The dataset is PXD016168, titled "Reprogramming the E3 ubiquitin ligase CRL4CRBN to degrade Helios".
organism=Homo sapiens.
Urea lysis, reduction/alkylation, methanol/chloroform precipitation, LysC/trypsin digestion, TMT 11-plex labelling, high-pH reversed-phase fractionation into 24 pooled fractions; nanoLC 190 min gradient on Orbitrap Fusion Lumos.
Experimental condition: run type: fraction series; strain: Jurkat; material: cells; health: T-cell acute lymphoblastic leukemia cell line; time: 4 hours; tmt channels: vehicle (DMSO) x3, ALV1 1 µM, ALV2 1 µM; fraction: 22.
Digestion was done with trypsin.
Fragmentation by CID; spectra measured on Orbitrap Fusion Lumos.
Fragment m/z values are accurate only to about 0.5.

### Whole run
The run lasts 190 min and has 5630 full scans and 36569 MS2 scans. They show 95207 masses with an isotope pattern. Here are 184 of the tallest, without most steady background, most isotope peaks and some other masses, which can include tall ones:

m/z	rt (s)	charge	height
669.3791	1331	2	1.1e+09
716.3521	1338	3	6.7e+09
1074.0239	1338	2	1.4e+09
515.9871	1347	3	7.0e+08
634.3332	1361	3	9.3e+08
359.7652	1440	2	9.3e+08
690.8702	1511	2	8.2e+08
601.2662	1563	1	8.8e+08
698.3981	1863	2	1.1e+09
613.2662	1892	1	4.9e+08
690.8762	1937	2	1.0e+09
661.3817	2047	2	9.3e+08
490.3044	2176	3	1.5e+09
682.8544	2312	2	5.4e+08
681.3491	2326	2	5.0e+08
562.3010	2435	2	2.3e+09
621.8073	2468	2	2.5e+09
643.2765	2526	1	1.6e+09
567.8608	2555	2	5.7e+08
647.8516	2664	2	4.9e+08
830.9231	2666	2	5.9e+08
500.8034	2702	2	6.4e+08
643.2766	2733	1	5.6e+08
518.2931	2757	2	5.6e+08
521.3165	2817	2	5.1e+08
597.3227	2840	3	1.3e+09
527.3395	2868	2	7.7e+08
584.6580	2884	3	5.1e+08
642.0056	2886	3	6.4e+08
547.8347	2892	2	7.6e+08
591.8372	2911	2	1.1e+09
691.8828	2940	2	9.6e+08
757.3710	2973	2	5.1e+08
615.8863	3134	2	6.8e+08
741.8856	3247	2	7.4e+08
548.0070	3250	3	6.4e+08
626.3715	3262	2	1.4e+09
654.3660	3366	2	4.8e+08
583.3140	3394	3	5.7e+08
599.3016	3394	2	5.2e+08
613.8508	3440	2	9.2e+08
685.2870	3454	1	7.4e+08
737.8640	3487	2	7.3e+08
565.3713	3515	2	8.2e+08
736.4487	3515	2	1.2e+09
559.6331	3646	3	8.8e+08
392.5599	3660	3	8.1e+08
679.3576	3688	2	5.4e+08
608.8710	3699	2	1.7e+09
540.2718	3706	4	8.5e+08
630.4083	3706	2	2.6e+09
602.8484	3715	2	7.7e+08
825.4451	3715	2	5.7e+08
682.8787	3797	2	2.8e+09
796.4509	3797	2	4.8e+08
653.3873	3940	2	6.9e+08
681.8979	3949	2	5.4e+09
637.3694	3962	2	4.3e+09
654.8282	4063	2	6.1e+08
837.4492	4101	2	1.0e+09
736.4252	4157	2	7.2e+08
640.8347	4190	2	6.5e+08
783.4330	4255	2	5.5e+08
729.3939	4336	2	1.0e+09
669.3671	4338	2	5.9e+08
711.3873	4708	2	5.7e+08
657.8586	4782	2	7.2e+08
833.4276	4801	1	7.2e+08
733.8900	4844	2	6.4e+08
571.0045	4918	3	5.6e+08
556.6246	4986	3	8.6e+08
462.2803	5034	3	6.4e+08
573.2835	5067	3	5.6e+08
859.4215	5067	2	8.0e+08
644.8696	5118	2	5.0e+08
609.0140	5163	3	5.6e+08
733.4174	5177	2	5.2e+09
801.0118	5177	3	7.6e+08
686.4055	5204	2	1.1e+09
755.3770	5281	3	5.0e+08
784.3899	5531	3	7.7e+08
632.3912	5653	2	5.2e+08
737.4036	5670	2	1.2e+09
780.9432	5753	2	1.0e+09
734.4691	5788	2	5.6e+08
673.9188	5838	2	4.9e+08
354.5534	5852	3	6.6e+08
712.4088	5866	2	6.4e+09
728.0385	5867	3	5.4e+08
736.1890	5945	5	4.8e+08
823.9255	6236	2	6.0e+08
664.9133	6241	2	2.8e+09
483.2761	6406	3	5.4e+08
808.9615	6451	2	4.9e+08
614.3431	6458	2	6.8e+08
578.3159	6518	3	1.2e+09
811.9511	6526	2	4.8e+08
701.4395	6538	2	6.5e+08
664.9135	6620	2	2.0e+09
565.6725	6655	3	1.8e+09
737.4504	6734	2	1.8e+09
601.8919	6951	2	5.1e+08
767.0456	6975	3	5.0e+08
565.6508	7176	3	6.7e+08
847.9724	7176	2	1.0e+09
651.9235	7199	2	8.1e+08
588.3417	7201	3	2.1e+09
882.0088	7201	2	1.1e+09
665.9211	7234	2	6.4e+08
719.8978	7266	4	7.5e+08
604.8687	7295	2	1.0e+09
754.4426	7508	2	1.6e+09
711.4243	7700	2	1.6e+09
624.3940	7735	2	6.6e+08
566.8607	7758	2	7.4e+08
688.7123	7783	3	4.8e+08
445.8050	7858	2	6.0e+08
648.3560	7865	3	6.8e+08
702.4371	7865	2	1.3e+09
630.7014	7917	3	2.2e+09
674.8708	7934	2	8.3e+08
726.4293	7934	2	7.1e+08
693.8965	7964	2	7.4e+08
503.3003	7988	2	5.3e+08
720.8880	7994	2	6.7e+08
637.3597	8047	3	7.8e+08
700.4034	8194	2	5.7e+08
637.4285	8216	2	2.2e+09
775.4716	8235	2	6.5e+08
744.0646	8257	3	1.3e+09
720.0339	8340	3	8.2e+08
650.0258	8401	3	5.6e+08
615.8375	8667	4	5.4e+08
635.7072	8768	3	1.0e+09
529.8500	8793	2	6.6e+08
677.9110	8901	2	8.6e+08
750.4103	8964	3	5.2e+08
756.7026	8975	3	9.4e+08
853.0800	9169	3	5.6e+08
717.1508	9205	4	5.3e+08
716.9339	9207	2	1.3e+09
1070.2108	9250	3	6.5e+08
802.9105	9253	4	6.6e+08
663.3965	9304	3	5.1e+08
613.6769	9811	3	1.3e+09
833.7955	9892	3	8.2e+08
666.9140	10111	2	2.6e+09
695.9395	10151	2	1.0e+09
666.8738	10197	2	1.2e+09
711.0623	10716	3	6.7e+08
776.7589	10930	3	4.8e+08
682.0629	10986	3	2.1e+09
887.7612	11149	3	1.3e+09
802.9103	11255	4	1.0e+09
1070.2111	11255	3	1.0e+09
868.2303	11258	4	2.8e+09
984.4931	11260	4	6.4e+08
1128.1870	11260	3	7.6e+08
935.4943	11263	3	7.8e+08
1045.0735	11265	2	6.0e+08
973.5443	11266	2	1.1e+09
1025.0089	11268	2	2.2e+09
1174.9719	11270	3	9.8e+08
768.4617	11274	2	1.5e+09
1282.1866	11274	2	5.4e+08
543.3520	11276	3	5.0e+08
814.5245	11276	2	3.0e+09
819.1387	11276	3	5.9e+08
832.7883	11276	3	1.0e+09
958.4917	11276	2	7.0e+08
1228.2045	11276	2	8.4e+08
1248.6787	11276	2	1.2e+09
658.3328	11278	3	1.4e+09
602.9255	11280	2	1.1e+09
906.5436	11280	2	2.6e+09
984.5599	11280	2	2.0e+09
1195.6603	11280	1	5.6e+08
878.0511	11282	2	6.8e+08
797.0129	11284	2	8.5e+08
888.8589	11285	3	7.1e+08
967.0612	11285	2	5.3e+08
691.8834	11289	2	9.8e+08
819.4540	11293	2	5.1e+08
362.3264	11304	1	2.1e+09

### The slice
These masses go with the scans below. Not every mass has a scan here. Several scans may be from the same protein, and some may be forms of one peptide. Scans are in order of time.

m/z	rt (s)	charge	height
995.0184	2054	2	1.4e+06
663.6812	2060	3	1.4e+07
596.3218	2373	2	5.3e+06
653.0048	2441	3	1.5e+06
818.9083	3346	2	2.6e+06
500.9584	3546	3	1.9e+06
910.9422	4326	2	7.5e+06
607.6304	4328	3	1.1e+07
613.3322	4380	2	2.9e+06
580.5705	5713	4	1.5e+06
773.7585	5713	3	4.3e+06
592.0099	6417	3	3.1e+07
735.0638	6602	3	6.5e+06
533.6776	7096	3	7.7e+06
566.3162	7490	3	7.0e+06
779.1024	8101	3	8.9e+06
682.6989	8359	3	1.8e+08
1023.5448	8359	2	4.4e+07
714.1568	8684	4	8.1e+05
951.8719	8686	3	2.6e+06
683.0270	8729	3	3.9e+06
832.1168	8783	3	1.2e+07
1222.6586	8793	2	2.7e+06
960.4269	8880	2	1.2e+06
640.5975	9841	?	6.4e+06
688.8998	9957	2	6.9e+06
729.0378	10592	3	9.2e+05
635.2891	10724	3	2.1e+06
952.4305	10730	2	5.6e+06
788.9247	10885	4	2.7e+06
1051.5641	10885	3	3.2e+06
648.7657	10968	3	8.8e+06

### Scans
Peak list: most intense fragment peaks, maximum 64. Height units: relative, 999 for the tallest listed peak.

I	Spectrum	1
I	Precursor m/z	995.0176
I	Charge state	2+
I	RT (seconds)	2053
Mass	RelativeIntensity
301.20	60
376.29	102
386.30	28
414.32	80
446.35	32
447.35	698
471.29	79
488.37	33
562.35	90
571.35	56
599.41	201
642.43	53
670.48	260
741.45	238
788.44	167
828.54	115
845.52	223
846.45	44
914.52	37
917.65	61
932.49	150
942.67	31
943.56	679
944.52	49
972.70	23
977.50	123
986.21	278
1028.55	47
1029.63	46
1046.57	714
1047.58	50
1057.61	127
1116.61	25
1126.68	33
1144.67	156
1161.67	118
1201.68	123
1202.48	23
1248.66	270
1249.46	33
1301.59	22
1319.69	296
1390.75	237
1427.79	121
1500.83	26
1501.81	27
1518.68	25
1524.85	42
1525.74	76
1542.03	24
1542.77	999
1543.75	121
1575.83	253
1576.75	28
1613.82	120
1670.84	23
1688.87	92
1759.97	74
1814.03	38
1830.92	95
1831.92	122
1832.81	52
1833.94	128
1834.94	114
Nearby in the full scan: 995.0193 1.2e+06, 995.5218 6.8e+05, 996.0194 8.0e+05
Possible identities:
1. (+229.16)-ALGQAASDNSGPEDAK(+229.16) | almost certain
From: BOS complex subunit NOMO1 (NOMO1, Q15155) (or a close relative)
What each peak is: y1 at 376.29, y2 at 447.35, y3 at 562.35, y6 at 845.52, y7 at 932.49, y8 at 1046.57, y9 at 1161.67, y10 at 1248.66, y11 at 1319.69, y12 at 1390.75, y13 at 1518.68, y14 at 1575.83, y15 at 1688.87, b1 at 301.20, b2 at 414.32, b3 at 471.29, b4 at 599.41, b5 at 670.48, b6 at 741.45, b7 at 828.54, b8 at 943.56, b9 at 1057.61, b10 at 1144.67, b11 at 1201.68, b13 at 1427.79, b14 at 1542.77, b15 at 1613.82, y7-H2O at 914.52, y8-H2O at 1028.55, y11-H2O at 1301.59, y13-H2O at 1500.83, y13-NH3 at 1501.81, y15-H2O at 1670.84, b10-H2O at 1126.68, b14-H2O at 1524.85, b14-NH3 at 1525.74, a2 at 386.30, a4 at 571.35, a5 at 642.43, a10 at 1116.61, y5 or y14²⁺ at 788.44, p-H2O²⁺ at 986.21, y6 isotope at 846.45, b8 isotope at 944.52, y8 isotope at 1047.58, b14 isotope at 1543.75, y14 isotope at 1576.75

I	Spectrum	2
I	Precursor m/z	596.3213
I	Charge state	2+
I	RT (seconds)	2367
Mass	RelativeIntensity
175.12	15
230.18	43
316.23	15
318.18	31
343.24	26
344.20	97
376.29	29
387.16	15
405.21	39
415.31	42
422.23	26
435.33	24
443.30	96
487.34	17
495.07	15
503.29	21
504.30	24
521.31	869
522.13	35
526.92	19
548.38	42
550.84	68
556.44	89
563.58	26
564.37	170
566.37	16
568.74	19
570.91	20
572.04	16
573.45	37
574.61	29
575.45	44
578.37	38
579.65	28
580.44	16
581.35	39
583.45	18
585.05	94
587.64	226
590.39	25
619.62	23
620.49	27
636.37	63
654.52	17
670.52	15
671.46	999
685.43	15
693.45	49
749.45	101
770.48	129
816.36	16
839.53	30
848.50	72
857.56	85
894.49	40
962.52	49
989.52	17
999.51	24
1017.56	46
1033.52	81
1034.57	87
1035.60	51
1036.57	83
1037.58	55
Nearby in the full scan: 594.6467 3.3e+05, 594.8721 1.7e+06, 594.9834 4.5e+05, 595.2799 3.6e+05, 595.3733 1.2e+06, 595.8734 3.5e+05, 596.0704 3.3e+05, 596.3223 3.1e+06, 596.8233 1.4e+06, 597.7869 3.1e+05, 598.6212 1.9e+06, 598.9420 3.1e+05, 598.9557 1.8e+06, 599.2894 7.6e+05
Possible identities:
1. (+229.16)-NVLDVSC(+57.02)R | almost certain
From: Holliday junction recognition protein (HJURP, Q8NCD3)
What each peak is: y3 at 422.23, y4 at 521.31, y5 at 636.37, y6 at 749.45, y7 at 848.50, b1 at 344.20, b2 at 443.30, b3 at 556.44, b4 at 671.46, b5 at 770.48, b6 at 857.56, b7 at 1017.56, y2-NH3 at 318.18, y3-NH3 at 405.21, y4-H2O at 503.29, y4-NH3 at 504.30, b6-H2O at 839.53, b7-H2O at 999.51, a1 at 316.23, a2 at 415.31, p-H2O²⁺ at 587.64, y4 isotope at 522.13

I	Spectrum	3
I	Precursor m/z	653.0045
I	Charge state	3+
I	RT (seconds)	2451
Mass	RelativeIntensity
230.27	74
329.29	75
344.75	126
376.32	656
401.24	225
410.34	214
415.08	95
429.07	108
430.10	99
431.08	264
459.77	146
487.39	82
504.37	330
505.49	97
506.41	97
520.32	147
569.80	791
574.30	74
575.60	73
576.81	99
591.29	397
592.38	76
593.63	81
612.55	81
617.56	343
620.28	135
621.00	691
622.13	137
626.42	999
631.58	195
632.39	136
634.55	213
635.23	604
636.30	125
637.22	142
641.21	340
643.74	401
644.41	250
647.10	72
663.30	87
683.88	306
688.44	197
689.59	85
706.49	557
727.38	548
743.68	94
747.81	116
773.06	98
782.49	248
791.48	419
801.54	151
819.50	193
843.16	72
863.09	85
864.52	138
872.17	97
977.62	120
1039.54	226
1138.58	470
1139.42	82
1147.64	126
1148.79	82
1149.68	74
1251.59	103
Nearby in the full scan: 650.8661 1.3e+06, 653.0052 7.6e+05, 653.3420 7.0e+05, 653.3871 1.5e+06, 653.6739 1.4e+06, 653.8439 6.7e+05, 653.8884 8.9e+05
Possible identities:
1. DVAC(+57.02)GANHTLVLDSQK(+229.16) | almost certain
From: Protein RCC2 (RCC2, Q9P258)
What each peak is: y1 at 376.32, y2 at 504.37, y3 at 591.29, y4 at 706.49, y5 at 819.50, y5²⁺ at 410.34, y6²⁺ at 459.77, y9²⁺ at 635.23, y14²⁺ at 872.17, b6 at 574.30, b10 at 1039.54, b10²⁺ at 520.32, b11 at 1138.58, b11²⁺ at 569.80, b12 at 1251.59, b12²⁺ at 626.42, b13²⁺ at 683.88, b14²⁺ at 727.38, b15²⁺ at 791.48, y2-NH3 at 487.39, y5-H2O at 801.54, y14-H2O²⁺ at 863.09, b12-H2O²⁺ at 617.56, b15-H2O²⁺ at 782.49, y4-H2O or b7 at 688.44, p-H2O³⁺ at 647.10, y2 isotope at 505.49, y3 isotope at 592.38, b11 isotope at 1139.42

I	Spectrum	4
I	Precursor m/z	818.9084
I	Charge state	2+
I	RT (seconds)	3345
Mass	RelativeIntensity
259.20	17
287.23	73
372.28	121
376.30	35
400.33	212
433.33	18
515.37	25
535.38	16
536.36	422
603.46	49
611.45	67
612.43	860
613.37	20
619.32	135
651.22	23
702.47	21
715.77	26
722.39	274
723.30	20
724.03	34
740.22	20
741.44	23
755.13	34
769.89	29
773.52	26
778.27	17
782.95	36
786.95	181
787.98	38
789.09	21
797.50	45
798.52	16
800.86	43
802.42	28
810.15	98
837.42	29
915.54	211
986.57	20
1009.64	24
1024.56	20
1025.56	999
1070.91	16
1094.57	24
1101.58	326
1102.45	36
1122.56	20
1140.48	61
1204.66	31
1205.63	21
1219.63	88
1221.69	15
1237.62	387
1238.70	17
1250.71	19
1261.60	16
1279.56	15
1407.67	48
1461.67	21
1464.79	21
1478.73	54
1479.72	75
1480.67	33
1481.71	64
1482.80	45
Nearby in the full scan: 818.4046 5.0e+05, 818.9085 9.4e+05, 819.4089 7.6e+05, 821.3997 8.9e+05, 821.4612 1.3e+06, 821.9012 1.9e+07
Possible identities:
1. (+229.16)-GLPN(+0.98)GMDADC(+57.02)K(+229.16) | almost certain
From: Pumilio homolog 2 (PUM2, Q8TB72)
What each peak is: y1 at 376.30, y2 at 536.36, y4 at 722.39, y5 at 837.42, y7 at 1025.56, y8 at 1140.48, y9 at 1237.62, y9²⁺ at 619.32, b1 at 287.23, b2 at 400.33, b4 at 612.43, b7 at 915.54, b8 at 986.57, b9 at 1101.58, b10 at 1261.60, y8-H2O at 1122.56, y9-H2O at 1219.63, a2 at 372.28, p-H2O²⁺ at 810.15, b4 isotope at 613.37, y4 isotope at 723.30, b9 isotope at 1102.45, y9 isotope at 1238.70

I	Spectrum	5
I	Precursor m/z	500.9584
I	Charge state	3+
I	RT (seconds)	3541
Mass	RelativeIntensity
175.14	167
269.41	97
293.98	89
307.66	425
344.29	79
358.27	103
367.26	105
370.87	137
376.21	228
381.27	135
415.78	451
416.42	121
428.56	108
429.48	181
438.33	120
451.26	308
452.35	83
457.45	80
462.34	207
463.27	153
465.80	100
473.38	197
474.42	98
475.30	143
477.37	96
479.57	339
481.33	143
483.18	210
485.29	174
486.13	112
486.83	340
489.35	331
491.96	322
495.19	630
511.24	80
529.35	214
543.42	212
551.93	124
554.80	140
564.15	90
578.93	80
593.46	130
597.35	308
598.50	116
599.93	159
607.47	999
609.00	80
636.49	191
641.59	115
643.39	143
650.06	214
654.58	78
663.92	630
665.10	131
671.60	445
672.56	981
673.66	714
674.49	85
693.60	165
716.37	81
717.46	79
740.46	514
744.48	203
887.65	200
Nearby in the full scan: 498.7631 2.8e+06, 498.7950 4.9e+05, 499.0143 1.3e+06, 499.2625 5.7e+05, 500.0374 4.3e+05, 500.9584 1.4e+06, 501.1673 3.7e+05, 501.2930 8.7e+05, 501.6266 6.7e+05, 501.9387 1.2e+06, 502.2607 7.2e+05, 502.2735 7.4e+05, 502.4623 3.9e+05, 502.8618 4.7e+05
Possible identities:
1. (+229.16)-NNRFPNLQLR | almost certain
From: Pumilio homolog 2 (PUM2, Q8TB72)
What each peak is: y1 at 175.14, y3 at 416.42, y4 at 529.35, y5 at 643.39, y6 at 740.46, y6²⁺ at 370.87, y7 at 887.65, b1 at 344.29, b3²⁺ at 307.66, b4²⁺ at 381.27, b6²⁺ at 486.83, b7²⁺ at 543.42, b8²⁺ at 607.47, b9²⁺ at 663.92, y4-H2O at 511.24, b3-NH3 at 597.35, b4-NH3 at 744.48, p-H2O³⁺ at 495.19, b3-NH3 isotope at 598.50

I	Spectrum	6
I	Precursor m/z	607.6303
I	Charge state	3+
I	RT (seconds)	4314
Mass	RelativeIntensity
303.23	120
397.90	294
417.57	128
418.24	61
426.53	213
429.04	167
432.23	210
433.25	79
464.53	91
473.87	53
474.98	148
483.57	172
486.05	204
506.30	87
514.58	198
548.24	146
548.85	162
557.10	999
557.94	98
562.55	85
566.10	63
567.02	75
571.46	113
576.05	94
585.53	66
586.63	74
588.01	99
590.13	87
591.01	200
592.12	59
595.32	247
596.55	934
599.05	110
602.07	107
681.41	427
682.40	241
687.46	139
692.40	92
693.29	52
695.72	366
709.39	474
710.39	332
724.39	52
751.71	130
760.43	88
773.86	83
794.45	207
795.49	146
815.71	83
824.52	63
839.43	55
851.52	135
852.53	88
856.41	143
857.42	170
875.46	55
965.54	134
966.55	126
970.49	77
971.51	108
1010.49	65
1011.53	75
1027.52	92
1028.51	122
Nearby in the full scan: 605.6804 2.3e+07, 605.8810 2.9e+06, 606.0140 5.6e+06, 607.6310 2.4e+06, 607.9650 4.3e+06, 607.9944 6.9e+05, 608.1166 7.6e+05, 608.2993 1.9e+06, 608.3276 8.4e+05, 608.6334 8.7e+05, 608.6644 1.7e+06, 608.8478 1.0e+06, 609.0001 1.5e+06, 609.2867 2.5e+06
Possible identities:
1. (+229.16)-YSSNLGNFNYEQR | almost certain
From: Apoptosis inhibitor 5 (API5, Q9BZZ5)
What each peak is: y2 at 303.23, y3 at 432.23, y4 at 595.32, y5 at 709.39, y6 at 856.41, y6²⁺ at 429.04, y7 at 970.49, y7²⁺ at 486.05, y8 at 1027.52, y8²⁺ at 514.58, b4 at 681.41, b5 at 794.45, b6 at 851.52, b6²⁺ at 426.53, b7 at 965.54, b7²⁺ at 483.57, b8²⁺ at 557.10, b10²⁺ at 695.72, y6-NH3 at 839.43, y8-NH3 at 1010.49, y3 isotope at 433.25, b4 isotope at 682.40, b6 isotope at 852.53

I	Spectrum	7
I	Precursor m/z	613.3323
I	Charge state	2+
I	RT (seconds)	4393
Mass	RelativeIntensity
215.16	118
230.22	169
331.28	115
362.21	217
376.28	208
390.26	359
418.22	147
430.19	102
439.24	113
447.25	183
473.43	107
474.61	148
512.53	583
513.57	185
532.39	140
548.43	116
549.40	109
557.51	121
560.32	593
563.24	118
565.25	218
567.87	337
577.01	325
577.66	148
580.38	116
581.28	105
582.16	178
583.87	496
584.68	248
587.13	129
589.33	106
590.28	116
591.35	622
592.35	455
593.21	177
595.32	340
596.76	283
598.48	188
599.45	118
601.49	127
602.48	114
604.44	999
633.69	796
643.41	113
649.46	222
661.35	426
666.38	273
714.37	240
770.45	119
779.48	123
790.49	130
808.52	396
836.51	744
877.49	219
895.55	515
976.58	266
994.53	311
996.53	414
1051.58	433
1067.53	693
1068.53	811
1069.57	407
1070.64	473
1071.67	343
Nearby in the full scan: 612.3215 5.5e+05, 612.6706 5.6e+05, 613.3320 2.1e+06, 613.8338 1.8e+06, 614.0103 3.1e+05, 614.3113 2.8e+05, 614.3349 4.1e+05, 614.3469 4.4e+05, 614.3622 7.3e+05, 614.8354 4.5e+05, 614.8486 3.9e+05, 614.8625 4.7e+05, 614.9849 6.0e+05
Possible identities:
1. (+229.16)-C(+57.02)GLTFSVGR | almost certain
From: Ankyrin repeat- and BTB/POZ domain-containing protein 3 (ABTB3, A6QL63) (or a close relative)
What each peak is: y3 at 331.28, y4 at 418.22, y5 at 565.25, y6 at 666.38, y7 at 779.48, y8 at 836.51, b1 at 390.26, b2 at 447.25, b3 at 560.32, b4 at 661.35, b5 at 808.52, b6 at 895.55, b7 at 994.53, b8 at 1051.58, y2-NH3 at 215.16, b4-H2O at 643.41, b5-H2O at 790.49, b6-H2O at 877.49, b7-H2O at 976.58, a1 at 362.21, a3 at 532.39, p-H2O²⁺ at 604.44

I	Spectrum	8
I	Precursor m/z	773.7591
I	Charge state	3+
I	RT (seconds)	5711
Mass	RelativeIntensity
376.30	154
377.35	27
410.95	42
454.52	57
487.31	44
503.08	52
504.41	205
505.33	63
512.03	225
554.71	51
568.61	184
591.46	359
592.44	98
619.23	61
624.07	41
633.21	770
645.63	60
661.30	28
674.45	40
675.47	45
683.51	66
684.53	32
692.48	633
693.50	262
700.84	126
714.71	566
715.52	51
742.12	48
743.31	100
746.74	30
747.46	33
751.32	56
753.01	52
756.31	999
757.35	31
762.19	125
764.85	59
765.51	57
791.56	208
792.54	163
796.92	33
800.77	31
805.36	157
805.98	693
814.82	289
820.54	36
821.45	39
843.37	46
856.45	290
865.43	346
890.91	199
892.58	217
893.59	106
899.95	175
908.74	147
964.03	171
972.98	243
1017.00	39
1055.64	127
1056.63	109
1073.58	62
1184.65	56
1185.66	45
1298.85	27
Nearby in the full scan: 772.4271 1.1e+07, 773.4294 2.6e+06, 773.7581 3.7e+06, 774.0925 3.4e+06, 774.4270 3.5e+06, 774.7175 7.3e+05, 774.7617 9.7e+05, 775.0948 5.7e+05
Possible identities:
1. (+229.16)-SVGPLHSDLEYTVTSQK(+229.16) | almost certain
From: BOS complex subunit NOMO1 (NOMO1, Q15155) (or a close relative)
What each peak is: y1 at 376.30, y2 at 504.41, y3 at 591.46, y4 at 692.48, y5 at 791.56, y6 at 892.58, y7 at 1055.64, y8 at 1184.65, b5 at 683.51, b6 at 820.54, b6²⁺ at 410.95, b7²⁺ at 454.52, b8²⁺ at 512.03, b9²⁺ at 568.61, b10²⁺ at 633.21, b11²⁺ at 714.71, b13²⁺ at 814.82, b14²⁺ at 865.43, b15²⁺ at 908.74, b16²⁺ at 972.98, y4-H2O at 674.45, y4-NH3 at 675.47, y1 isotope at 377.35, y2 isotope at 505.33, y3 isotope at 592.44, b5 isotope at 684.53, y4 isotope at 693.50, y6 isotope at 893.59, y8 isotope at 1185.66

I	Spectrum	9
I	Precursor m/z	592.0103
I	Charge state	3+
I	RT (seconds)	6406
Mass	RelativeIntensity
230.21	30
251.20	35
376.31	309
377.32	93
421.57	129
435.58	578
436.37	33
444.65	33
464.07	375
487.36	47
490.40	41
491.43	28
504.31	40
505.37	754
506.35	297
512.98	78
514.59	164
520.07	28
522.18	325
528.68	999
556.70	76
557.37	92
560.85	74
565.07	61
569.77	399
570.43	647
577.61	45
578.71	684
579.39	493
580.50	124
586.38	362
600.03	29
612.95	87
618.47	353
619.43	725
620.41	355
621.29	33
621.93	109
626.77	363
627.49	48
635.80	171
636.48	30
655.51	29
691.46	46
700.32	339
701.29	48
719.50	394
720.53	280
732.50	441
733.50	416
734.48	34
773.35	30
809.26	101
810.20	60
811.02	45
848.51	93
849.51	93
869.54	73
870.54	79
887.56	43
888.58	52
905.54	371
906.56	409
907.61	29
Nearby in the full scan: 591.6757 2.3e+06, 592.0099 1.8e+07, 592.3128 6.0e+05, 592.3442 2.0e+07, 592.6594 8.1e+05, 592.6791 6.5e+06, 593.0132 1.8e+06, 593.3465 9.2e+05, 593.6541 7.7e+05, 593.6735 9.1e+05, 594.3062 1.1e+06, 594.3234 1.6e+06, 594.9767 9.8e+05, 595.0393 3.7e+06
Possible identities:
1. (+229.16)-FLEIHGETIEK(+229.16) | almost certain
From: Ganglioside-induced differentiation-associated protein 2 (GDAP2, Q9NXN4)
What each peak is: y1 at 376.31, y2 at 505.37, y3 at 618.47, y4 at 719.50, y5 at 848.51, y6 at 905.54, y7²⁺ at 522.18, b2 at 490.40, b3 at 619.43, b4 at 732.50, b5 at 869.54, b5²⁺ at 435.58, b6²⁺ at 464.07, b7²⁺ at 528.68, b9²⁺ at 635.80, b10²⁺ at 700.32, y2-H2O at 487.36, y6-H2O at 887.56, y8²⁺ or b8²⁺ at 578.71, p-H2O³⁺ at 586.38, y2 isotope at 506.35, b3 isotope at 620.41

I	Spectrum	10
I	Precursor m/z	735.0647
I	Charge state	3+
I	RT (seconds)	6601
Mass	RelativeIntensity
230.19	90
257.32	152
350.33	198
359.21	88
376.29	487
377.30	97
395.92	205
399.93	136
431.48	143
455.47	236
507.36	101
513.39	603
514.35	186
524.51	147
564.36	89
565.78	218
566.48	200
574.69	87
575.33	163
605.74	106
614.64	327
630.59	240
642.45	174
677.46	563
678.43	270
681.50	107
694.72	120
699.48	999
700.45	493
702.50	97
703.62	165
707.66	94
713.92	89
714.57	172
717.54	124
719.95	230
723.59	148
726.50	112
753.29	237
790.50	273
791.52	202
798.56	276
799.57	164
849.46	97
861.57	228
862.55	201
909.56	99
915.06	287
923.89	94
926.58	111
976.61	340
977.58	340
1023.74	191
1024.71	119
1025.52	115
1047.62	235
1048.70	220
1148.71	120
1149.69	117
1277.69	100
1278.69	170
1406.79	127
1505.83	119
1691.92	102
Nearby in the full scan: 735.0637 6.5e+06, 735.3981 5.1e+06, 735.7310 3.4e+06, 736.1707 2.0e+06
Possible identities:
1. (+229.16)-NYGILADATEQVGQ(+0.98)HK(+229.16) | almost certain
From: Apoptosis inhibitor 5 (API5, Q9BZZ5)
What each peak is: y1 at 376.29, y2 at 513.39, y2²⁺ at 257.32, y3 at 642.45, y4 at 699.48, y4²⁺ at 350.33, y5 at 798.56, y5²⁺ at 399.93, y6 at 926.58, y9²⁺ at 614.64, y11²⁺ at 707.66, b2 at 507.36, b3 at 564.36, b4 at 677.46, b5 at 790.50, b5²⁺ at 395.92, b6 at 861.57, b6²⁺ at 431.48, b7 at 976.61, b8 at 1047.62, b8²⁺ at 524.51, b9 at 1148.71, b10 at 1277.69, b11²⁺ at 703.62, b12²⁺ at 753.29, y4-H2O at 681.50, y6-NH3 at 909.56, b10-H2O²⁺ at 630.59, y1 isotope at 377.30, y2 isotope at 514.35, b4 isotope at 678.43, y4 isotope at 700.45, y5 isotope at 799.57

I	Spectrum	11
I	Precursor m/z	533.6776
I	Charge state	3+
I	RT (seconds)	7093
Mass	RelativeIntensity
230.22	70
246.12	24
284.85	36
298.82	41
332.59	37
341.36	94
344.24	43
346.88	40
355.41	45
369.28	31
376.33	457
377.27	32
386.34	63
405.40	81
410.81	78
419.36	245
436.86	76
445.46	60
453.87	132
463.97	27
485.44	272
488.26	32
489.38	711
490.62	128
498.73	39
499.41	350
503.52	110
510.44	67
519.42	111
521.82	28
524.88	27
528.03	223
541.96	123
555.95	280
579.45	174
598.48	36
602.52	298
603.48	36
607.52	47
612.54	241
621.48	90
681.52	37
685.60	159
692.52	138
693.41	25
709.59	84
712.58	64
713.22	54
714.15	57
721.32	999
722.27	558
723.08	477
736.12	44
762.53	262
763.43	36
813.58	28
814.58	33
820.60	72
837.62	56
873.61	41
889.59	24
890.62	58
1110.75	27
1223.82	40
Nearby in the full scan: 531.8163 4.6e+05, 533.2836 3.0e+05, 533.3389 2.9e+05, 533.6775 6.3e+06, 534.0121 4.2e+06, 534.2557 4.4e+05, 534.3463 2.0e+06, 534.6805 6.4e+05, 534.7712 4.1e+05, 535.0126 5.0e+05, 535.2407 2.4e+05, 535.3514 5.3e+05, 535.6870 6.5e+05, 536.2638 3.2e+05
Possible identities:
1. (+229.16)-RPLIQC(+57.02)LLK(+229.16) | almost certain
From: Ankyrin repeat- and BTB/POZ domain-containing protein 3 (ABTB3, A6QL63)
What each peak is: y1 at 376.33, y2 at 489.38, y3 at 602.52, y4 at 762.53, y5 at 890.62, y8²⁺ at 607.52, b1 at 386.34, b3²⁺ at 298.82, b4 at 709.59, b4²⁺ at 355.41, b5 at 837.62, b5²⁺ at 419.36, b6²⁺ at 499.41, b7 at 1110.75, b7²⁺ at 555.95, b8 at 1223.82, b8²⁺ at 612.54, b3-NH3 at 579.45, b4-NH3 at 692.52, b5-NH3 at 820.60, p-H2O³⁺ at 528.03, y1 isotope at 377.27, b4-NH3 isotope at 693.41, y4 isotope at 763.43

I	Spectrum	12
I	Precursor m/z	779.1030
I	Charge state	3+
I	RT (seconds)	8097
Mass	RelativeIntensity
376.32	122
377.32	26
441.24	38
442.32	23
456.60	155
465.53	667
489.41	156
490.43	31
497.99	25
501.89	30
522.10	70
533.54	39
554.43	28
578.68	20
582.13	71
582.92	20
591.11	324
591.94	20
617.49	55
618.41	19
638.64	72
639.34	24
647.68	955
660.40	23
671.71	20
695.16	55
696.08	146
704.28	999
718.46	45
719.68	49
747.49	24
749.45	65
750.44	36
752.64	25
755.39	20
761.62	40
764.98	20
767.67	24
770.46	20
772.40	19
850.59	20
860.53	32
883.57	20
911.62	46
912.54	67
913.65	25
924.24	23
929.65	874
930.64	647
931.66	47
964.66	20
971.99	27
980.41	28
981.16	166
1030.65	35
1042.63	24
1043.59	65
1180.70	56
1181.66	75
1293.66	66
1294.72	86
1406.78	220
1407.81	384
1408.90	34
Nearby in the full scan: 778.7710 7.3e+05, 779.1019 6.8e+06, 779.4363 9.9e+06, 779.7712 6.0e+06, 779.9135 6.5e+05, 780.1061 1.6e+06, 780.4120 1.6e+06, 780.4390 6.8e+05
Possible identities:
1. (+229.16)-YQEVTNTDLIPNTQIK(+229.16) | almost certain
From: TATA box-binding protein-associated factor RNA polymerase I subunit B (TAF1B, Q53T94)
What each peak is: y1 at 376.32, y2 at 489.41, y3 at 617.49, y4 at 718.46, y6 at 929.65, y6²⁺ at 465.53, y7 at 1042.63, b4 at 749.45, b5 at 850.59, b6 at 964.66, b8 at 1180.70, b8²⁺ at 591.11, b9 at 1293.66, b9²⁺ at 647.68, b10 at 1406.78, b10²⁺ at 704.28, b11²⁺ at 752.64, y6-H2O at 911.62, y6-NH3 at 912.54, y1 isotope at 377.32, y2 isotope at 490.43, y3 isotope at 618.41, b4 isotope at 750.44, y6-NH3 isotope at 913.65, y6 isotope at 930.64

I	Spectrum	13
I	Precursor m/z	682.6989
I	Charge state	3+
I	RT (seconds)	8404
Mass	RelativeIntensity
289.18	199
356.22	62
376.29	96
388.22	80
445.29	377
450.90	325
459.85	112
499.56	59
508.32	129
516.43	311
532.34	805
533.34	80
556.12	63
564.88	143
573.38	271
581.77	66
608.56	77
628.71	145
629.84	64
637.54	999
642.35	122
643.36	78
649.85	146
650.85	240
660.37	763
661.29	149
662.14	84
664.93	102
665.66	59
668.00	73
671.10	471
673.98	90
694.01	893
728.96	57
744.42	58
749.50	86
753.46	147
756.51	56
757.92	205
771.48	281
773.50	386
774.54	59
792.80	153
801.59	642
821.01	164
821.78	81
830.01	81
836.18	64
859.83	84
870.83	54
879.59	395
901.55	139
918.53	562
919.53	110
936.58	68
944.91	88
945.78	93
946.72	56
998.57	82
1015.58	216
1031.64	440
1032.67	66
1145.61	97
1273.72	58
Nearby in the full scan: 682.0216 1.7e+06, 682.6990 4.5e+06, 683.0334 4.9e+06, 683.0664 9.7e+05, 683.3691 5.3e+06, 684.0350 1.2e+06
Possible identities:
1. (+229.16)-VEDPTFLNQLQSGVNR | almost certain
From: Cytoplasmic dynein 1 heavy chain 1 (DYNC1H1, Q14204)
What each peak is: y2 at 289.18, y3 at 388.22, y4 at 445.29, y5 at 532.34, y6 at 660.37, y7 at 773.50, y8 at 901.55, y9 at 1015.58, y9²⁺ at 508.32, y10²⁺ at 564.88, y15²⁺ at 859.83, b3 at 573.38, b5 at 771.48, b6 at 918.53, b7 at 1031.64, b7²⁺ at 516.43, b8 at 1145.61, b9 at 1273.72, b9²⁺ at 637.54, b10²⁺ at 694.01, b11²⁺ at 757.92, b12²⁺ at 801.59, b13²⁺ at 830.01, b14²⁺ at 879.59, b15²⁺ at 936.58, y6-H2O at 642.35, y7-NH3 at 756.51, y9-NH3 at 998.57, b5-H2O at 753.46, b13-H2O²⁺ at 821.01, y5 isotope at 533.34, y6 isotope at 661.29, y7 isotope at 774.54, b6 isotope at 919.53, b7 isotope at 1032.67

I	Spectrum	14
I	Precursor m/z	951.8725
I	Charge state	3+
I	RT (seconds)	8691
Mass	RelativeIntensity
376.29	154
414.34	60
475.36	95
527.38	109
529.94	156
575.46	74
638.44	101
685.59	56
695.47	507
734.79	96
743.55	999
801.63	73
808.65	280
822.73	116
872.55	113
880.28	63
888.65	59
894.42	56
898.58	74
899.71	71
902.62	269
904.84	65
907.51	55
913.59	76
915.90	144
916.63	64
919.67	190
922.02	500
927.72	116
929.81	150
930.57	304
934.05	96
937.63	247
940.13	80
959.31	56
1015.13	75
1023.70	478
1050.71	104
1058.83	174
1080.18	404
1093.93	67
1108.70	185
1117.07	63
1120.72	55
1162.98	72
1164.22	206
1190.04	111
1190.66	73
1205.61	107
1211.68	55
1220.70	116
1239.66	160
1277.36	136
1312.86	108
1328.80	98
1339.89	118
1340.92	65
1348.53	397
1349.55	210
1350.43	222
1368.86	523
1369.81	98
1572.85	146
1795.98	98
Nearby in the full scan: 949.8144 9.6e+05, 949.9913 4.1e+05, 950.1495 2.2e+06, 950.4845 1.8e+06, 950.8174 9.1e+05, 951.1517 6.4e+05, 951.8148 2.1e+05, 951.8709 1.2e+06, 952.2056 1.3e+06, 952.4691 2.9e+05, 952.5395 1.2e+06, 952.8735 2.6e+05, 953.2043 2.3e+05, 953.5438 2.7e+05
Possible identities:
1. (+229.16)-ALLSSK(+229.16)PTNDGTC(+57.02)IEIGYVK(+229.16) | almost certain
From: Ankyrin repeat- and BTB/POZ domain-containing protein 3 (ABTB3, A6QL63)
What each peak is: y1 at 376.29, y2 at 475.36, y3 at 638.44, y4 at 695.47, y5 at 808.65, y6 at 937.63, y7 at 1050.71, y10 at 1368.86, y14 at 1795.98, y14²⁺ at 898.58, y16²⁺ at 1120.72, y17²⁺ at 1164.22, y18²⁺ at 1220.70, y19²⁺ at 1277.36, b2 at 414.34, b3 at 527.38, b6 at 1058.83, b6²⁺ at 529.94, b10²⁺ at 743.55, b12²⁺ at 822.73, b13²⁺ at 902.62, b14²⁺ at 959.31, b15²⁺ at 1023.70, b16²⁺ at 1080.18, b17²⁺ at 1108.70, b18²⁺ at 1190.04, b19²⁺ at 1239.66, y6-H2O at 919.67, y18-H2O²⁺ at 1211.68, b10-H2O²⁺ at 734.79, y10 isotope at 1369.81

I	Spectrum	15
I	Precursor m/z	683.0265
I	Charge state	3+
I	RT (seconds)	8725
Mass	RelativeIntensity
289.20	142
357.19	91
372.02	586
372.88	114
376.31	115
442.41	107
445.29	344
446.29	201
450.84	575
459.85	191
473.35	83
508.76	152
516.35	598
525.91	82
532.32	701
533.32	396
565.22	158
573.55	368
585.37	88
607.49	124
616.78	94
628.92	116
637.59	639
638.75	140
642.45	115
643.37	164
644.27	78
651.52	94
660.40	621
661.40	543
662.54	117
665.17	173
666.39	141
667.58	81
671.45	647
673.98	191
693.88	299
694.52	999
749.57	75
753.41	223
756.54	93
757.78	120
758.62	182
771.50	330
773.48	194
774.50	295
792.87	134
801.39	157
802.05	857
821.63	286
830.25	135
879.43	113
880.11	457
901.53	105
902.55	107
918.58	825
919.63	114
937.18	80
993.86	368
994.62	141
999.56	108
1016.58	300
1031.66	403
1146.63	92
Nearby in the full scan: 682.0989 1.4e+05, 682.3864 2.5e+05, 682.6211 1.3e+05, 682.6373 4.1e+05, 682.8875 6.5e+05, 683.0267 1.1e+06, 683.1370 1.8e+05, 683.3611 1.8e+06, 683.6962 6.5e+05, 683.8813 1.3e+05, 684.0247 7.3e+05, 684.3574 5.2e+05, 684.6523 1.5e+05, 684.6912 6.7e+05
Possible identities:
1. (+229.16)-VEDPTFLN(+0.98)QLQSGVNR | less likely
2. (+229.16)-VEDPTFLNQLQ(+0.98)SGVNR | less likely
3. (+229.16)-VEDPTFLNQ(+0.98)LQSGVNR | less likely
4. (+229.16)-VEDPTFLNQLQSGVN(+0.98)R | less likely
From: Cytoplasmic dynein 1 heavy chain 1 (DYNC1H1, Q14204)
What each peak is, taking the likeliest candidate: y2 at 289.20, y4 at 445.29, y5 at 532.32, y6 at 660.40, y7 at 773.48, y8 at 901.53, y9 at 1016.58, y9²⁺ at 508.76, b5 at 771.50, b6 at 918.58, b7 at 1031.66, b8 at 1146.63, b10²⁺ at 694.52, b11²⁺ at 758.62, b12²⁺ at 802.05, b14²⁺ at 880.11, b15²⁺ at 937.18, y6-NH3 at 643.37, y8-H2O²⁺ at 442.41, y9-NH3 at 999.56, b9-H2O²⁺ at 628.92, b11-H2O²⁺ at 749.57, b13-H2O²⁺ at 821.63, a4 or y6-H2O at 642.45, y6-NH3 isotope at 644.27, b6 isotope at 919.63

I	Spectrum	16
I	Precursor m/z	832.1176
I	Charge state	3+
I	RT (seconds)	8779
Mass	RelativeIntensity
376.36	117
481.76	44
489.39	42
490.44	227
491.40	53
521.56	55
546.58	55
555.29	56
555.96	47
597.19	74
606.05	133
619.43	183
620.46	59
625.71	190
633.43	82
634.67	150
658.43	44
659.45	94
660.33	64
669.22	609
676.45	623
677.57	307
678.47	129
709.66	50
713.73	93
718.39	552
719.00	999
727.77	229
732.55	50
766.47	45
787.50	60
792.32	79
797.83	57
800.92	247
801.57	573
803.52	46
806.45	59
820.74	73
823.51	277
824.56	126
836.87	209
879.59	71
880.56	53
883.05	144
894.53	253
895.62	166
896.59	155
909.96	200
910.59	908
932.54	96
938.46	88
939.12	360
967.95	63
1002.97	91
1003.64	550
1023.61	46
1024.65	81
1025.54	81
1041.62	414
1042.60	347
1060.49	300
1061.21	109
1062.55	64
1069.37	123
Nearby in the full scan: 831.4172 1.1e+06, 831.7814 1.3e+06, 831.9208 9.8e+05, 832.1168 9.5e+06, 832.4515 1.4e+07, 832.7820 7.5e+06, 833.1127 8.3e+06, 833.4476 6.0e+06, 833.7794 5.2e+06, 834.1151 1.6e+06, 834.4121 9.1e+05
Possible identities:
1. (+229.16)-NHTLALTETGSVFAFGENK(+229.16) | almost certain
From: Protein RCC2 (RCC2, Q9P258)
What each peak is: y1 at 376.36, y2 at 490.44, y3 at 619.43, y4 at 676.45, y5 at 823.51, y6 at 894.53, y7 at 1041.62, b5 at 766.47, b6 at 879.59, b9²⁺ at 606.05, b10²⁺ at 634.67, b12²⁺ at 727.77, b13²⁺ at 800.92, b14²⁺ at 836.87, b15²⁺ at 909.96, b16²⁺ at 938.46, b17²⁺ at 1002.97, b18²⁺ at 1060.49, y4-H2O at 658.43, y4-NH3 at 659.45, y5-NH3 at 806.45, y7-H2O at 1023.61, y2 isotope at 491.40, y3 isotope at 620.46, y4 isotope at 677.57, y5 isotope at 824.56, y6 isotope at 895.62, y7 isotope at 1042.60

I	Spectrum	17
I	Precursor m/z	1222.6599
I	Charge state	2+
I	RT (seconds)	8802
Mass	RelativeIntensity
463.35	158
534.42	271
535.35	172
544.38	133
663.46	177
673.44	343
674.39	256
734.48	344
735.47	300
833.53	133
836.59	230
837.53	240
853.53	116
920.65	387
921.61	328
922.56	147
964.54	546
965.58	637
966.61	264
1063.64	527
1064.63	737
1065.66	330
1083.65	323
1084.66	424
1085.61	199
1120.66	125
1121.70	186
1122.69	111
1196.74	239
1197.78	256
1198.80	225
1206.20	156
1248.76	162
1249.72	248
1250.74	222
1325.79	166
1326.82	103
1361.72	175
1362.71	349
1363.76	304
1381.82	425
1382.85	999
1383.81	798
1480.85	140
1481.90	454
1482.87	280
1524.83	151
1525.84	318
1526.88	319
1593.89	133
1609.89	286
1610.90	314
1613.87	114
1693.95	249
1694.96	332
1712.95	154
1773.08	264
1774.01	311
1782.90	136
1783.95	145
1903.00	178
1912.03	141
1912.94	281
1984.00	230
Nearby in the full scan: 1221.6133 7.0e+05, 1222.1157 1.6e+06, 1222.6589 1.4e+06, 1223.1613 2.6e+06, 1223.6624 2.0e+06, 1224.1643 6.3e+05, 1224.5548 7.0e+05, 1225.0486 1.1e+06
Possible identities:
1. (+229.16)-SVQEYQVGQLYSVAEASK(+229.16) | almost certain
From: Phosphatidylinositol transfer protein beta isoform (PITPNB, P48739)
What each peak is: y2 at 463.35, y3 at 534.42, y4 at 663.46, y5 at 734.48, y6 at 833.53, y7 at 920.65, y8 at 1083.65, y9 at 1196.74, y11 at 1381.82, y12 at 1480.85, y17²⁺ at 1064.63, b3 at 544.38, b4 at 673.44, b5 at 836.59, b6 at 964.54, b7 at 1063.64, b8 at 1120.66, b9 at 1248.76, b10 at 1361.72, b11 at 1524.83, b12-H2O at 1593.89, b13-NH3 at 1693.95

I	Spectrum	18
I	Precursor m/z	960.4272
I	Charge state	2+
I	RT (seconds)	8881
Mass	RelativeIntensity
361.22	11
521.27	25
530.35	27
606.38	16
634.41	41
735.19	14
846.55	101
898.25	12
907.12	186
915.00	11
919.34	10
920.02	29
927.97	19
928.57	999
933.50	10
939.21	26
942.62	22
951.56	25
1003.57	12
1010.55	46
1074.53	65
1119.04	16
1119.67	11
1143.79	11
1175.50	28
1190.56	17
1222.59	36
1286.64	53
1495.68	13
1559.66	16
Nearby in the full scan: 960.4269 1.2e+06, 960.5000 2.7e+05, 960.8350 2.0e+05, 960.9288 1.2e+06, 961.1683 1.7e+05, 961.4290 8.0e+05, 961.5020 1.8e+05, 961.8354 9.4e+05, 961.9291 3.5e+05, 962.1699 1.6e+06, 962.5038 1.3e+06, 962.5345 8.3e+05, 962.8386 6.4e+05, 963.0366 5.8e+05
Possible identities:
1. (+229.16)-MC(+57.02)LPDSWAM(+15.99)NMYR | about even
2. (+229.16)-MC(+57.02)LPDSWAMNM(+15.99)YR | about even
From: Holliday junction recognition protein (HJURP, Q8NCD3)
What each peak is, taking the likeliest candidate: y8 at 1074.53, y10 at 1286.64, b1 at 361.22, b2 at 521.27, b3 at 634.41, b5 at 846.55, b6 at 933.50, b8 at 1190.56, a3 at 606.38, p-H2O²⁺ at 951.56

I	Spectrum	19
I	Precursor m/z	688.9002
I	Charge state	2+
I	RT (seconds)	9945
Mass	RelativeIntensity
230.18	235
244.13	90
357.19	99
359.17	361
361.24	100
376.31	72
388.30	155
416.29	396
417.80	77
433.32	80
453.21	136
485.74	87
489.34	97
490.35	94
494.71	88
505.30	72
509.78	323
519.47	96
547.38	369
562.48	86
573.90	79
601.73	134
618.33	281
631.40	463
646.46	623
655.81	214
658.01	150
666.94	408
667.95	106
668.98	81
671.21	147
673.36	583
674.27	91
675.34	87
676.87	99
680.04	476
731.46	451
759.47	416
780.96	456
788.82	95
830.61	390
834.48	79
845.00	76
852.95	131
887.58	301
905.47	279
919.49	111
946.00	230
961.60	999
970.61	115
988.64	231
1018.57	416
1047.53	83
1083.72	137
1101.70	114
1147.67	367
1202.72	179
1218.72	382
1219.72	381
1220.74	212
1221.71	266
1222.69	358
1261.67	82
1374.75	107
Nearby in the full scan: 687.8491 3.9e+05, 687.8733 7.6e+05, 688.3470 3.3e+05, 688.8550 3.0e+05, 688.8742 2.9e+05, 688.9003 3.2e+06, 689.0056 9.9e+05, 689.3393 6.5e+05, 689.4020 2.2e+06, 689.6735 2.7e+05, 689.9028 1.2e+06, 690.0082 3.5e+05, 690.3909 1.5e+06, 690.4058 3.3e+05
Possible identities:
1. (+229.16)-WMVIQTLTR | almost certain
From: Brefeldin A-inhibited guanine nucleotide-exchange protein 2 (ARFGEF2, Q9Y6D5) (or a close relative)
What each peak is: y4 at 490.35, y6 at 731.46, y7 at 830.61, y8 at 961.60, b1 at 416.29, b2 at 547.38, b3 at 646.46, b4 at 759.47, b5 at 887.58, b6 at 988.64, b7 at 1101.70, b8 at 1202.72, b6-H2O at 970.61, b7-H2O at 1083.72, a1 at 388.30, a2 at 519.47, y5 or a3 at 618.33, p-H2O²⁺ at 680.04

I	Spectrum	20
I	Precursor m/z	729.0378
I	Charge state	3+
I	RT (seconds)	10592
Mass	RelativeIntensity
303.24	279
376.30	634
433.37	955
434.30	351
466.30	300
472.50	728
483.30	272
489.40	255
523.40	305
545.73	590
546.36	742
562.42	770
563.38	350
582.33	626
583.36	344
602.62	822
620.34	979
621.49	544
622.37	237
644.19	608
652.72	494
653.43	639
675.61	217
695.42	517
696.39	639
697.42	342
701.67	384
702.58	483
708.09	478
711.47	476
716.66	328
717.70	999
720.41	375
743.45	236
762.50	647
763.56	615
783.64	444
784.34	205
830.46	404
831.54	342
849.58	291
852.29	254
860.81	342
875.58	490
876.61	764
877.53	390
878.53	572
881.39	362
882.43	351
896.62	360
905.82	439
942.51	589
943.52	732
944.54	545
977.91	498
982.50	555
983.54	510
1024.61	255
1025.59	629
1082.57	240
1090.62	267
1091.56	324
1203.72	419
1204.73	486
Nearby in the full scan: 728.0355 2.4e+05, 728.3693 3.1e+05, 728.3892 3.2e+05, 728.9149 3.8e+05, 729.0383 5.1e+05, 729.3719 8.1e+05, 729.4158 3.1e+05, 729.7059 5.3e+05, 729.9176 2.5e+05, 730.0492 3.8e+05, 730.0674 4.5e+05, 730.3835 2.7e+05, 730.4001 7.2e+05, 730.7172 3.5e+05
Possible identities:
1. (+229.16)-VSPDMAIFITM(+15.99)NPGYAGR | almost certain
From: Cytoplasmic dynein 1 heavy chain 1 (DYNC1H1, Q14204)
What each peak is: y3 at 303.24, y4 at 466.30, y5 at 523.40, y6 at 620.34, y8 at 881.39, y9 at 982.50, b6 at 830.46, b7 at 943.52, b8 at 1090.62, b9 at 1203.72, b9²⁺ at 602.62, b12²⁺ at 783.64, b14²⁺ at 860.81, b16²⁺ at 977.91, b7 isotope at 944.54

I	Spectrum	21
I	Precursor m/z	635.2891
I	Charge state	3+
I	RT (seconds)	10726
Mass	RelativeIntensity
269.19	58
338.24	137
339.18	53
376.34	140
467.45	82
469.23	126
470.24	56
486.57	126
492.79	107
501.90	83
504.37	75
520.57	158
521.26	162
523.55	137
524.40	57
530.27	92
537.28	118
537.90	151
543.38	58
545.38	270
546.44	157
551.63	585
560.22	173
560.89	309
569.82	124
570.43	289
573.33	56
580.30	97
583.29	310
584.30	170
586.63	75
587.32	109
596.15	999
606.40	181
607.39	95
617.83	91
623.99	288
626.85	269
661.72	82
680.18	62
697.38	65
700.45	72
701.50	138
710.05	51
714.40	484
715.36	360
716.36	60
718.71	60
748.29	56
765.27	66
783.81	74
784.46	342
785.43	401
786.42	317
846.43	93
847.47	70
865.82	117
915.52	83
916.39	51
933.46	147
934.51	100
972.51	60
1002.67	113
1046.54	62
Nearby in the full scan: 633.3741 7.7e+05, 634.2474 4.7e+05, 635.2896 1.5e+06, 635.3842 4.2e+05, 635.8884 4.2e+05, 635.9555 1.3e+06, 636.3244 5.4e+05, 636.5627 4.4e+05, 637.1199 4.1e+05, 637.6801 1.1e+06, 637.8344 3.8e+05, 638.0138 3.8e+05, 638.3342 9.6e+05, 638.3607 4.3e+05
Possible identities:
1. (+229.16)-MC(+57.02)LPDSWAMNMYR | almost certain
From: Holliday junction recognition protein (HJURP, Q8NCD3)
What each peak is: y2 at 338.24, y3 at 469.23, y4 at 583.29, y5 at 714.40, y6 at 785.43, y7²⁺ at 486.57, b2 at 521.26, b5 at 846.43, b6 at 933.46, b6²⁺ at 467.45, b7²⁺ at 560.22, b8²⁺ at 596.15, b11²⁺ at 783.81, y5-NH3 at 697.38, y10-H2O²⁺ at 626.85, b7-H2O²⁺ at 551.63, a3 at 606.40, b6 isotope at 934.51

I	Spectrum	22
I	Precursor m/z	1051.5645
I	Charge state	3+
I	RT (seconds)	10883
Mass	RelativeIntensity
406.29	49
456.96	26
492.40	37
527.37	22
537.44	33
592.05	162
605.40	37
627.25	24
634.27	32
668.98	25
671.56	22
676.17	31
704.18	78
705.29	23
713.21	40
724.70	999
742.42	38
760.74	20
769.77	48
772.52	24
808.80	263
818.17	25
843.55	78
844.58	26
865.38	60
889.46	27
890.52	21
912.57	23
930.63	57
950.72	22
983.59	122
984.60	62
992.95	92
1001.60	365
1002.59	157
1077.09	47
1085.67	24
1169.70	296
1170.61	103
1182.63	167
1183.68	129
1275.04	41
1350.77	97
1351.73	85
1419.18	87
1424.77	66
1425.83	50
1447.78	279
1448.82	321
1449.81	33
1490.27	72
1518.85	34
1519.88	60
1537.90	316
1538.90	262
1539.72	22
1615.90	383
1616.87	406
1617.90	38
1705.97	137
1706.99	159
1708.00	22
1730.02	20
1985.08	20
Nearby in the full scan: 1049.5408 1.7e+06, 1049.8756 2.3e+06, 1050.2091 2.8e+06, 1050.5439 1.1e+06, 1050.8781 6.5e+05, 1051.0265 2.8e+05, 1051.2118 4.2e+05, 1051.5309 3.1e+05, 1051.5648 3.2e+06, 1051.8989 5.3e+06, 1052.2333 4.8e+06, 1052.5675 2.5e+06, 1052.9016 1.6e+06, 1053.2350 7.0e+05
Possible identities:
1. (+229.16)-SPLGSTASAPAPSALPAPPAPPVFHGMLER | almost certain
From: Histone-lysine N-methyltransferase SETDB1 (SETDB1, Q15047)
What each peak is: y5 at 605.40, y6 at 742.42, y7 at 889.46, y9 at 1085.67, y10 at 1182.63, y10²⁺ at 592.05, y12 at 1350.77, y13 at 1447.78, y13²⁺ at 724.70, y14 at 1518.85, y15 at 1615.90, y15²⁺ at 808.80, y19²⁺ at 992.95, y29²⁺ at 1419.18, b3 at 527.37, b5 at 671.56, b6 at 772.52, b7 at 843.55, b8 at 930.63, b9 at 1001.60, b11 at 1169.70, b14 at 1424.77, b15 at 1537.90, b15²⁺ at 769.77, b16²⁺ at 818.17, b17 at 1705.97, b19²⁺ at 950.72, b25²⁺ at 1275.04, b8-H2O at 912.57, b15-H2O at 1519.88, b9-H2O or y19-H2O²⁺ at 983.59, b9 isotope at 1002.59, b11 isotope at 1170.61, y10 isotope at 1183.68, y12 isotope at 1351.73, b14 isotope at 1425.83, b15 isotope at 1538.90, y15 isotope at 1616.87, b17 isotope at 1706.99

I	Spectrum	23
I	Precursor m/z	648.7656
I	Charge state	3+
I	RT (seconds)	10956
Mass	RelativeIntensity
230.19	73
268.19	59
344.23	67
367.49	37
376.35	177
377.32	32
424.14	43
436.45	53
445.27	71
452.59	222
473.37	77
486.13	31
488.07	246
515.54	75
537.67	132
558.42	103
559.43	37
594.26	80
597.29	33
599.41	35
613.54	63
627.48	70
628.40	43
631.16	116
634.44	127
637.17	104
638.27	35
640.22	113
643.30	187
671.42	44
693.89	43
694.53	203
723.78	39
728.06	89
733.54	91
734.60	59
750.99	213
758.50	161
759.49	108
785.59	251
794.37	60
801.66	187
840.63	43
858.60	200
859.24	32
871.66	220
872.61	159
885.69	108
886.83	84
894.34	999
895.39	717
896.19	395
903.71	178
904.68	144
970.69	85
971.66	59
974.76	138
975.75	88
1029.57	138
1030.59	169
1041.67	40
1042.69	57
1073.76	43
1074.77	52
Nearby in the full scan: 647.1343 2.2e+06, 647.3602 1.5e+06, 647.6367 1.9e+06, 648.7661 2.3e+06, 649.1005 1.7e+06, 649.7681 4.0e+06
Possible identities:
1. (+229.16)-NTISLLVAGLK(+229.16)K(+229.16) | almost certain
From: Cytoplasmic dynein 1 heavy chain 1 (DYNC1H1, Q14204)
What each peak is: y1 at 376.35, y2 at 733.54, y2²⁺ at 367.49, y4 at 903.71, y4²⁺ at 452.59, y5 at 974.76, y5²⁺ at 488.07, y6 at 1073.76, y6²⁺ at 537.67, y10²⁺ at 750.99, b1 at 344.23, b2 at 445.27, b3 at 558.42, b5 at 758.50, b6 at 871.66, b6²⁺ at 436.45, b7 at 970.69, b8 at 1041.67, y4-H2O at 885.69, b4-H2O at 627.48, y1 isotope at 377.32, b3 isotope at 559.43, b6 isotope at 872.61, b7 isotope at 971.66, y5 isotope at 975.75

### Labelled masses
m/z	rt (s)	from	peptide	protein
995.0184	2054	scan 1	(+229.16)-ALGQAASDNSGPEDAK(+229.16)	NOMO1 (or a close relative)
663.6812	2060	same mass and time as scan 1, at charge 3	(+229.16)-ALGQAASDNSGPEDAK(+229.16)	NOMO1 (or a close relative)
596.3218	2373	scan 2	(+229.16)-NVLDVSC(+57.02)R	HJURP
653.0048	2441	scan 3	DVAC(+57.02)GANHTLVLDSQK(+229.16)	RCC2
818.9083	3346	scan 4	(+229.16)-GLPN(+0.98)GMDADC(+57.02)K(+229.16)	PUM2
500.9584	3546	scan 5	(+229.16)-NNRFPNLQLR	PUM2
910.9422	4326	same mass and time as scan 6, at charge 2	(+229.16)-YSSNLGNFNYEQR	API5
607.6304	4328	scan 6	(+229.16)-YSSNLGNFNYEQR	API5
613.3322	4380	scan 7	(+229.16)-C(+57.02)GLTFSVGR	ABTB3 (or a close relative)
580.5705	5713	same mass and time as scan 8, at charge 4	(+229.16)-SVGPLHSDLEYTVTSQK(+229.16)	NOMO1 (or a close relative)
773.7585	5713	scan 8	(+229.16)-SVGPLHSDLEYTVTSQK(+229.16)	NOMO1 (or a close relative)
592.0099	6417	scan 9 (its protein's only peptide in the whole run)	(+229.16)-FLEIHGETIEK(+229.16)	GDAP2 (rests on one peptide)
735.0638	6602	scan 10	(+229.16)-NYGILADATEQVGQ(+0.98)HK(+229.16)	API5
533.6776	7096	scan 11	(+229.16)-RPLIQC(+57.02)LLK(+229.16)	ABTB3
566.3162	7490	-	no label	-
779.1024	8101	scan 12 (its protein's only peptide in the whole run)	(+229.16)-YQEVTNTDLIPNTQIK(+229.16)	TAF1B (rests on one peptide)
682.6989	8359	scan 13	(+229.16)-VEDPTFLNQLQSGVNR	DYNC1H1
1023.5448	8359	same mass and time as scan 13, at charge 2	(+229.16)-VEDPTFLNQLQSGVNR	DYNC1H1
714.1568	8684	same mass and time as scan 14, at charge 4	(+229.16)-ALLSSK(+229.16)PTNDGTC(+57.02)IEIGYVK(+229.16)	ABTB3
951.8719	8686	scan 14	(+229.16)-ALLSSK(+229.16)PTNDGTC(+57.02)IEIGYVK(+229.16)	ABTB3
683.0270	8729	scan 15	(+229.16)-VEDPTFLN(+0.98)QLQSGVNR (site uncertain)	DYNC1H1
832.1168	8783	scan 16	(+229.16)-NHTLALTETGSVFAFGENK(+229.16)	RCC2
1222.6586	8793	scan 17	(+229.16)-SVQEYQVGQLYSVAEASK(+229.16)	PITPNB
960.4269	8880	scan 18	(+229.16)-MC(+57.02)LPDSWAM(+15.99)NMYR (site uncertain)	HJURP
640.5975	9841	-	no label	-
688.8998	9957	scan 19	(+229.16)-WMVIQTLTR	ARFGEF2 (or a close relative)
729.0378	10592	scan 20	(+229.16)-VSPDMAIFITM(+15.99)NPGYAGR	DYNC1H1
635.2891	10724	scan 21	(+229.16)-MC(+57.02)LPDSWAMNMYR	HJURP
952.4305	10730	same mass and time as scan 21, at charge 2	(+229.16)-MC(+57.02)LPDSWAMNMYR	HJURP
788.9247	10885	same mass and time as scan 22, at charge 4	(+229.16)-SPLGSTASAPAPSALPAPPAPPVFHGMLER	SETDB1
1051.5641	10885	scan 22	(+229.16)-SPLGSTASAPAPSALPAPPAPPVFHGMLER	SETDB1
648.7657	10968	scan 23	(+229.16)-NTISLLVAGLK(+229.16)K(+229.16)	DYNC1H1

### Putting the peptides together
- Scans 1 and 8: 2 peptides of BOS complex subunit NOMO1 (NOMO1, Q15155). These scans cover residues 839-855 and 1196-1211 of its 1222 residues. Each could also come from a close relative.
- Scans 2, 18 and 21: 2 peptides of Holliday junction recognition protein (HJURP, Q8NCD3). These scans cover residues 342-349 and 456-468 of its 748 residues.
- Scans 3 and 16: 2 peptides of Protein RCC2 (RCC2, Q9P258). These scans cover residues 212-230 and 334-349 of its 522 residues.
- Scans 4 and 5: 2 peptides of Pumilio homolog 2 (PUM2, Q8TB72). These scans cover residues 160-170 and 716-725 of its 1066 residues.
- Scans 6 and 10: 2 peptides of Apoptosis inhibitor 5 (API5, Q9BZZ5). These scans cover residues 10-25 and 488-500 of its 524 residues.
- Scans 7, 11 and 14: 3 peptides of Ankyrin repeat- and BTB/POZ domain-containing protein 3 (ABTB3, A6QL63). These scans cover residues 207-215, 839-847 and 950-969 of its 1104 residues. 1 of the peptides could also come from a close relative.
- Scans 13, 15, 20 and 23: 3 peptides of Cytoplasmic dynein 1 heavy chain 1 (DYNC1H1, Q14204). These scans cover residues 236-251, 799-810 and 2008-2025 of its 4646 residues.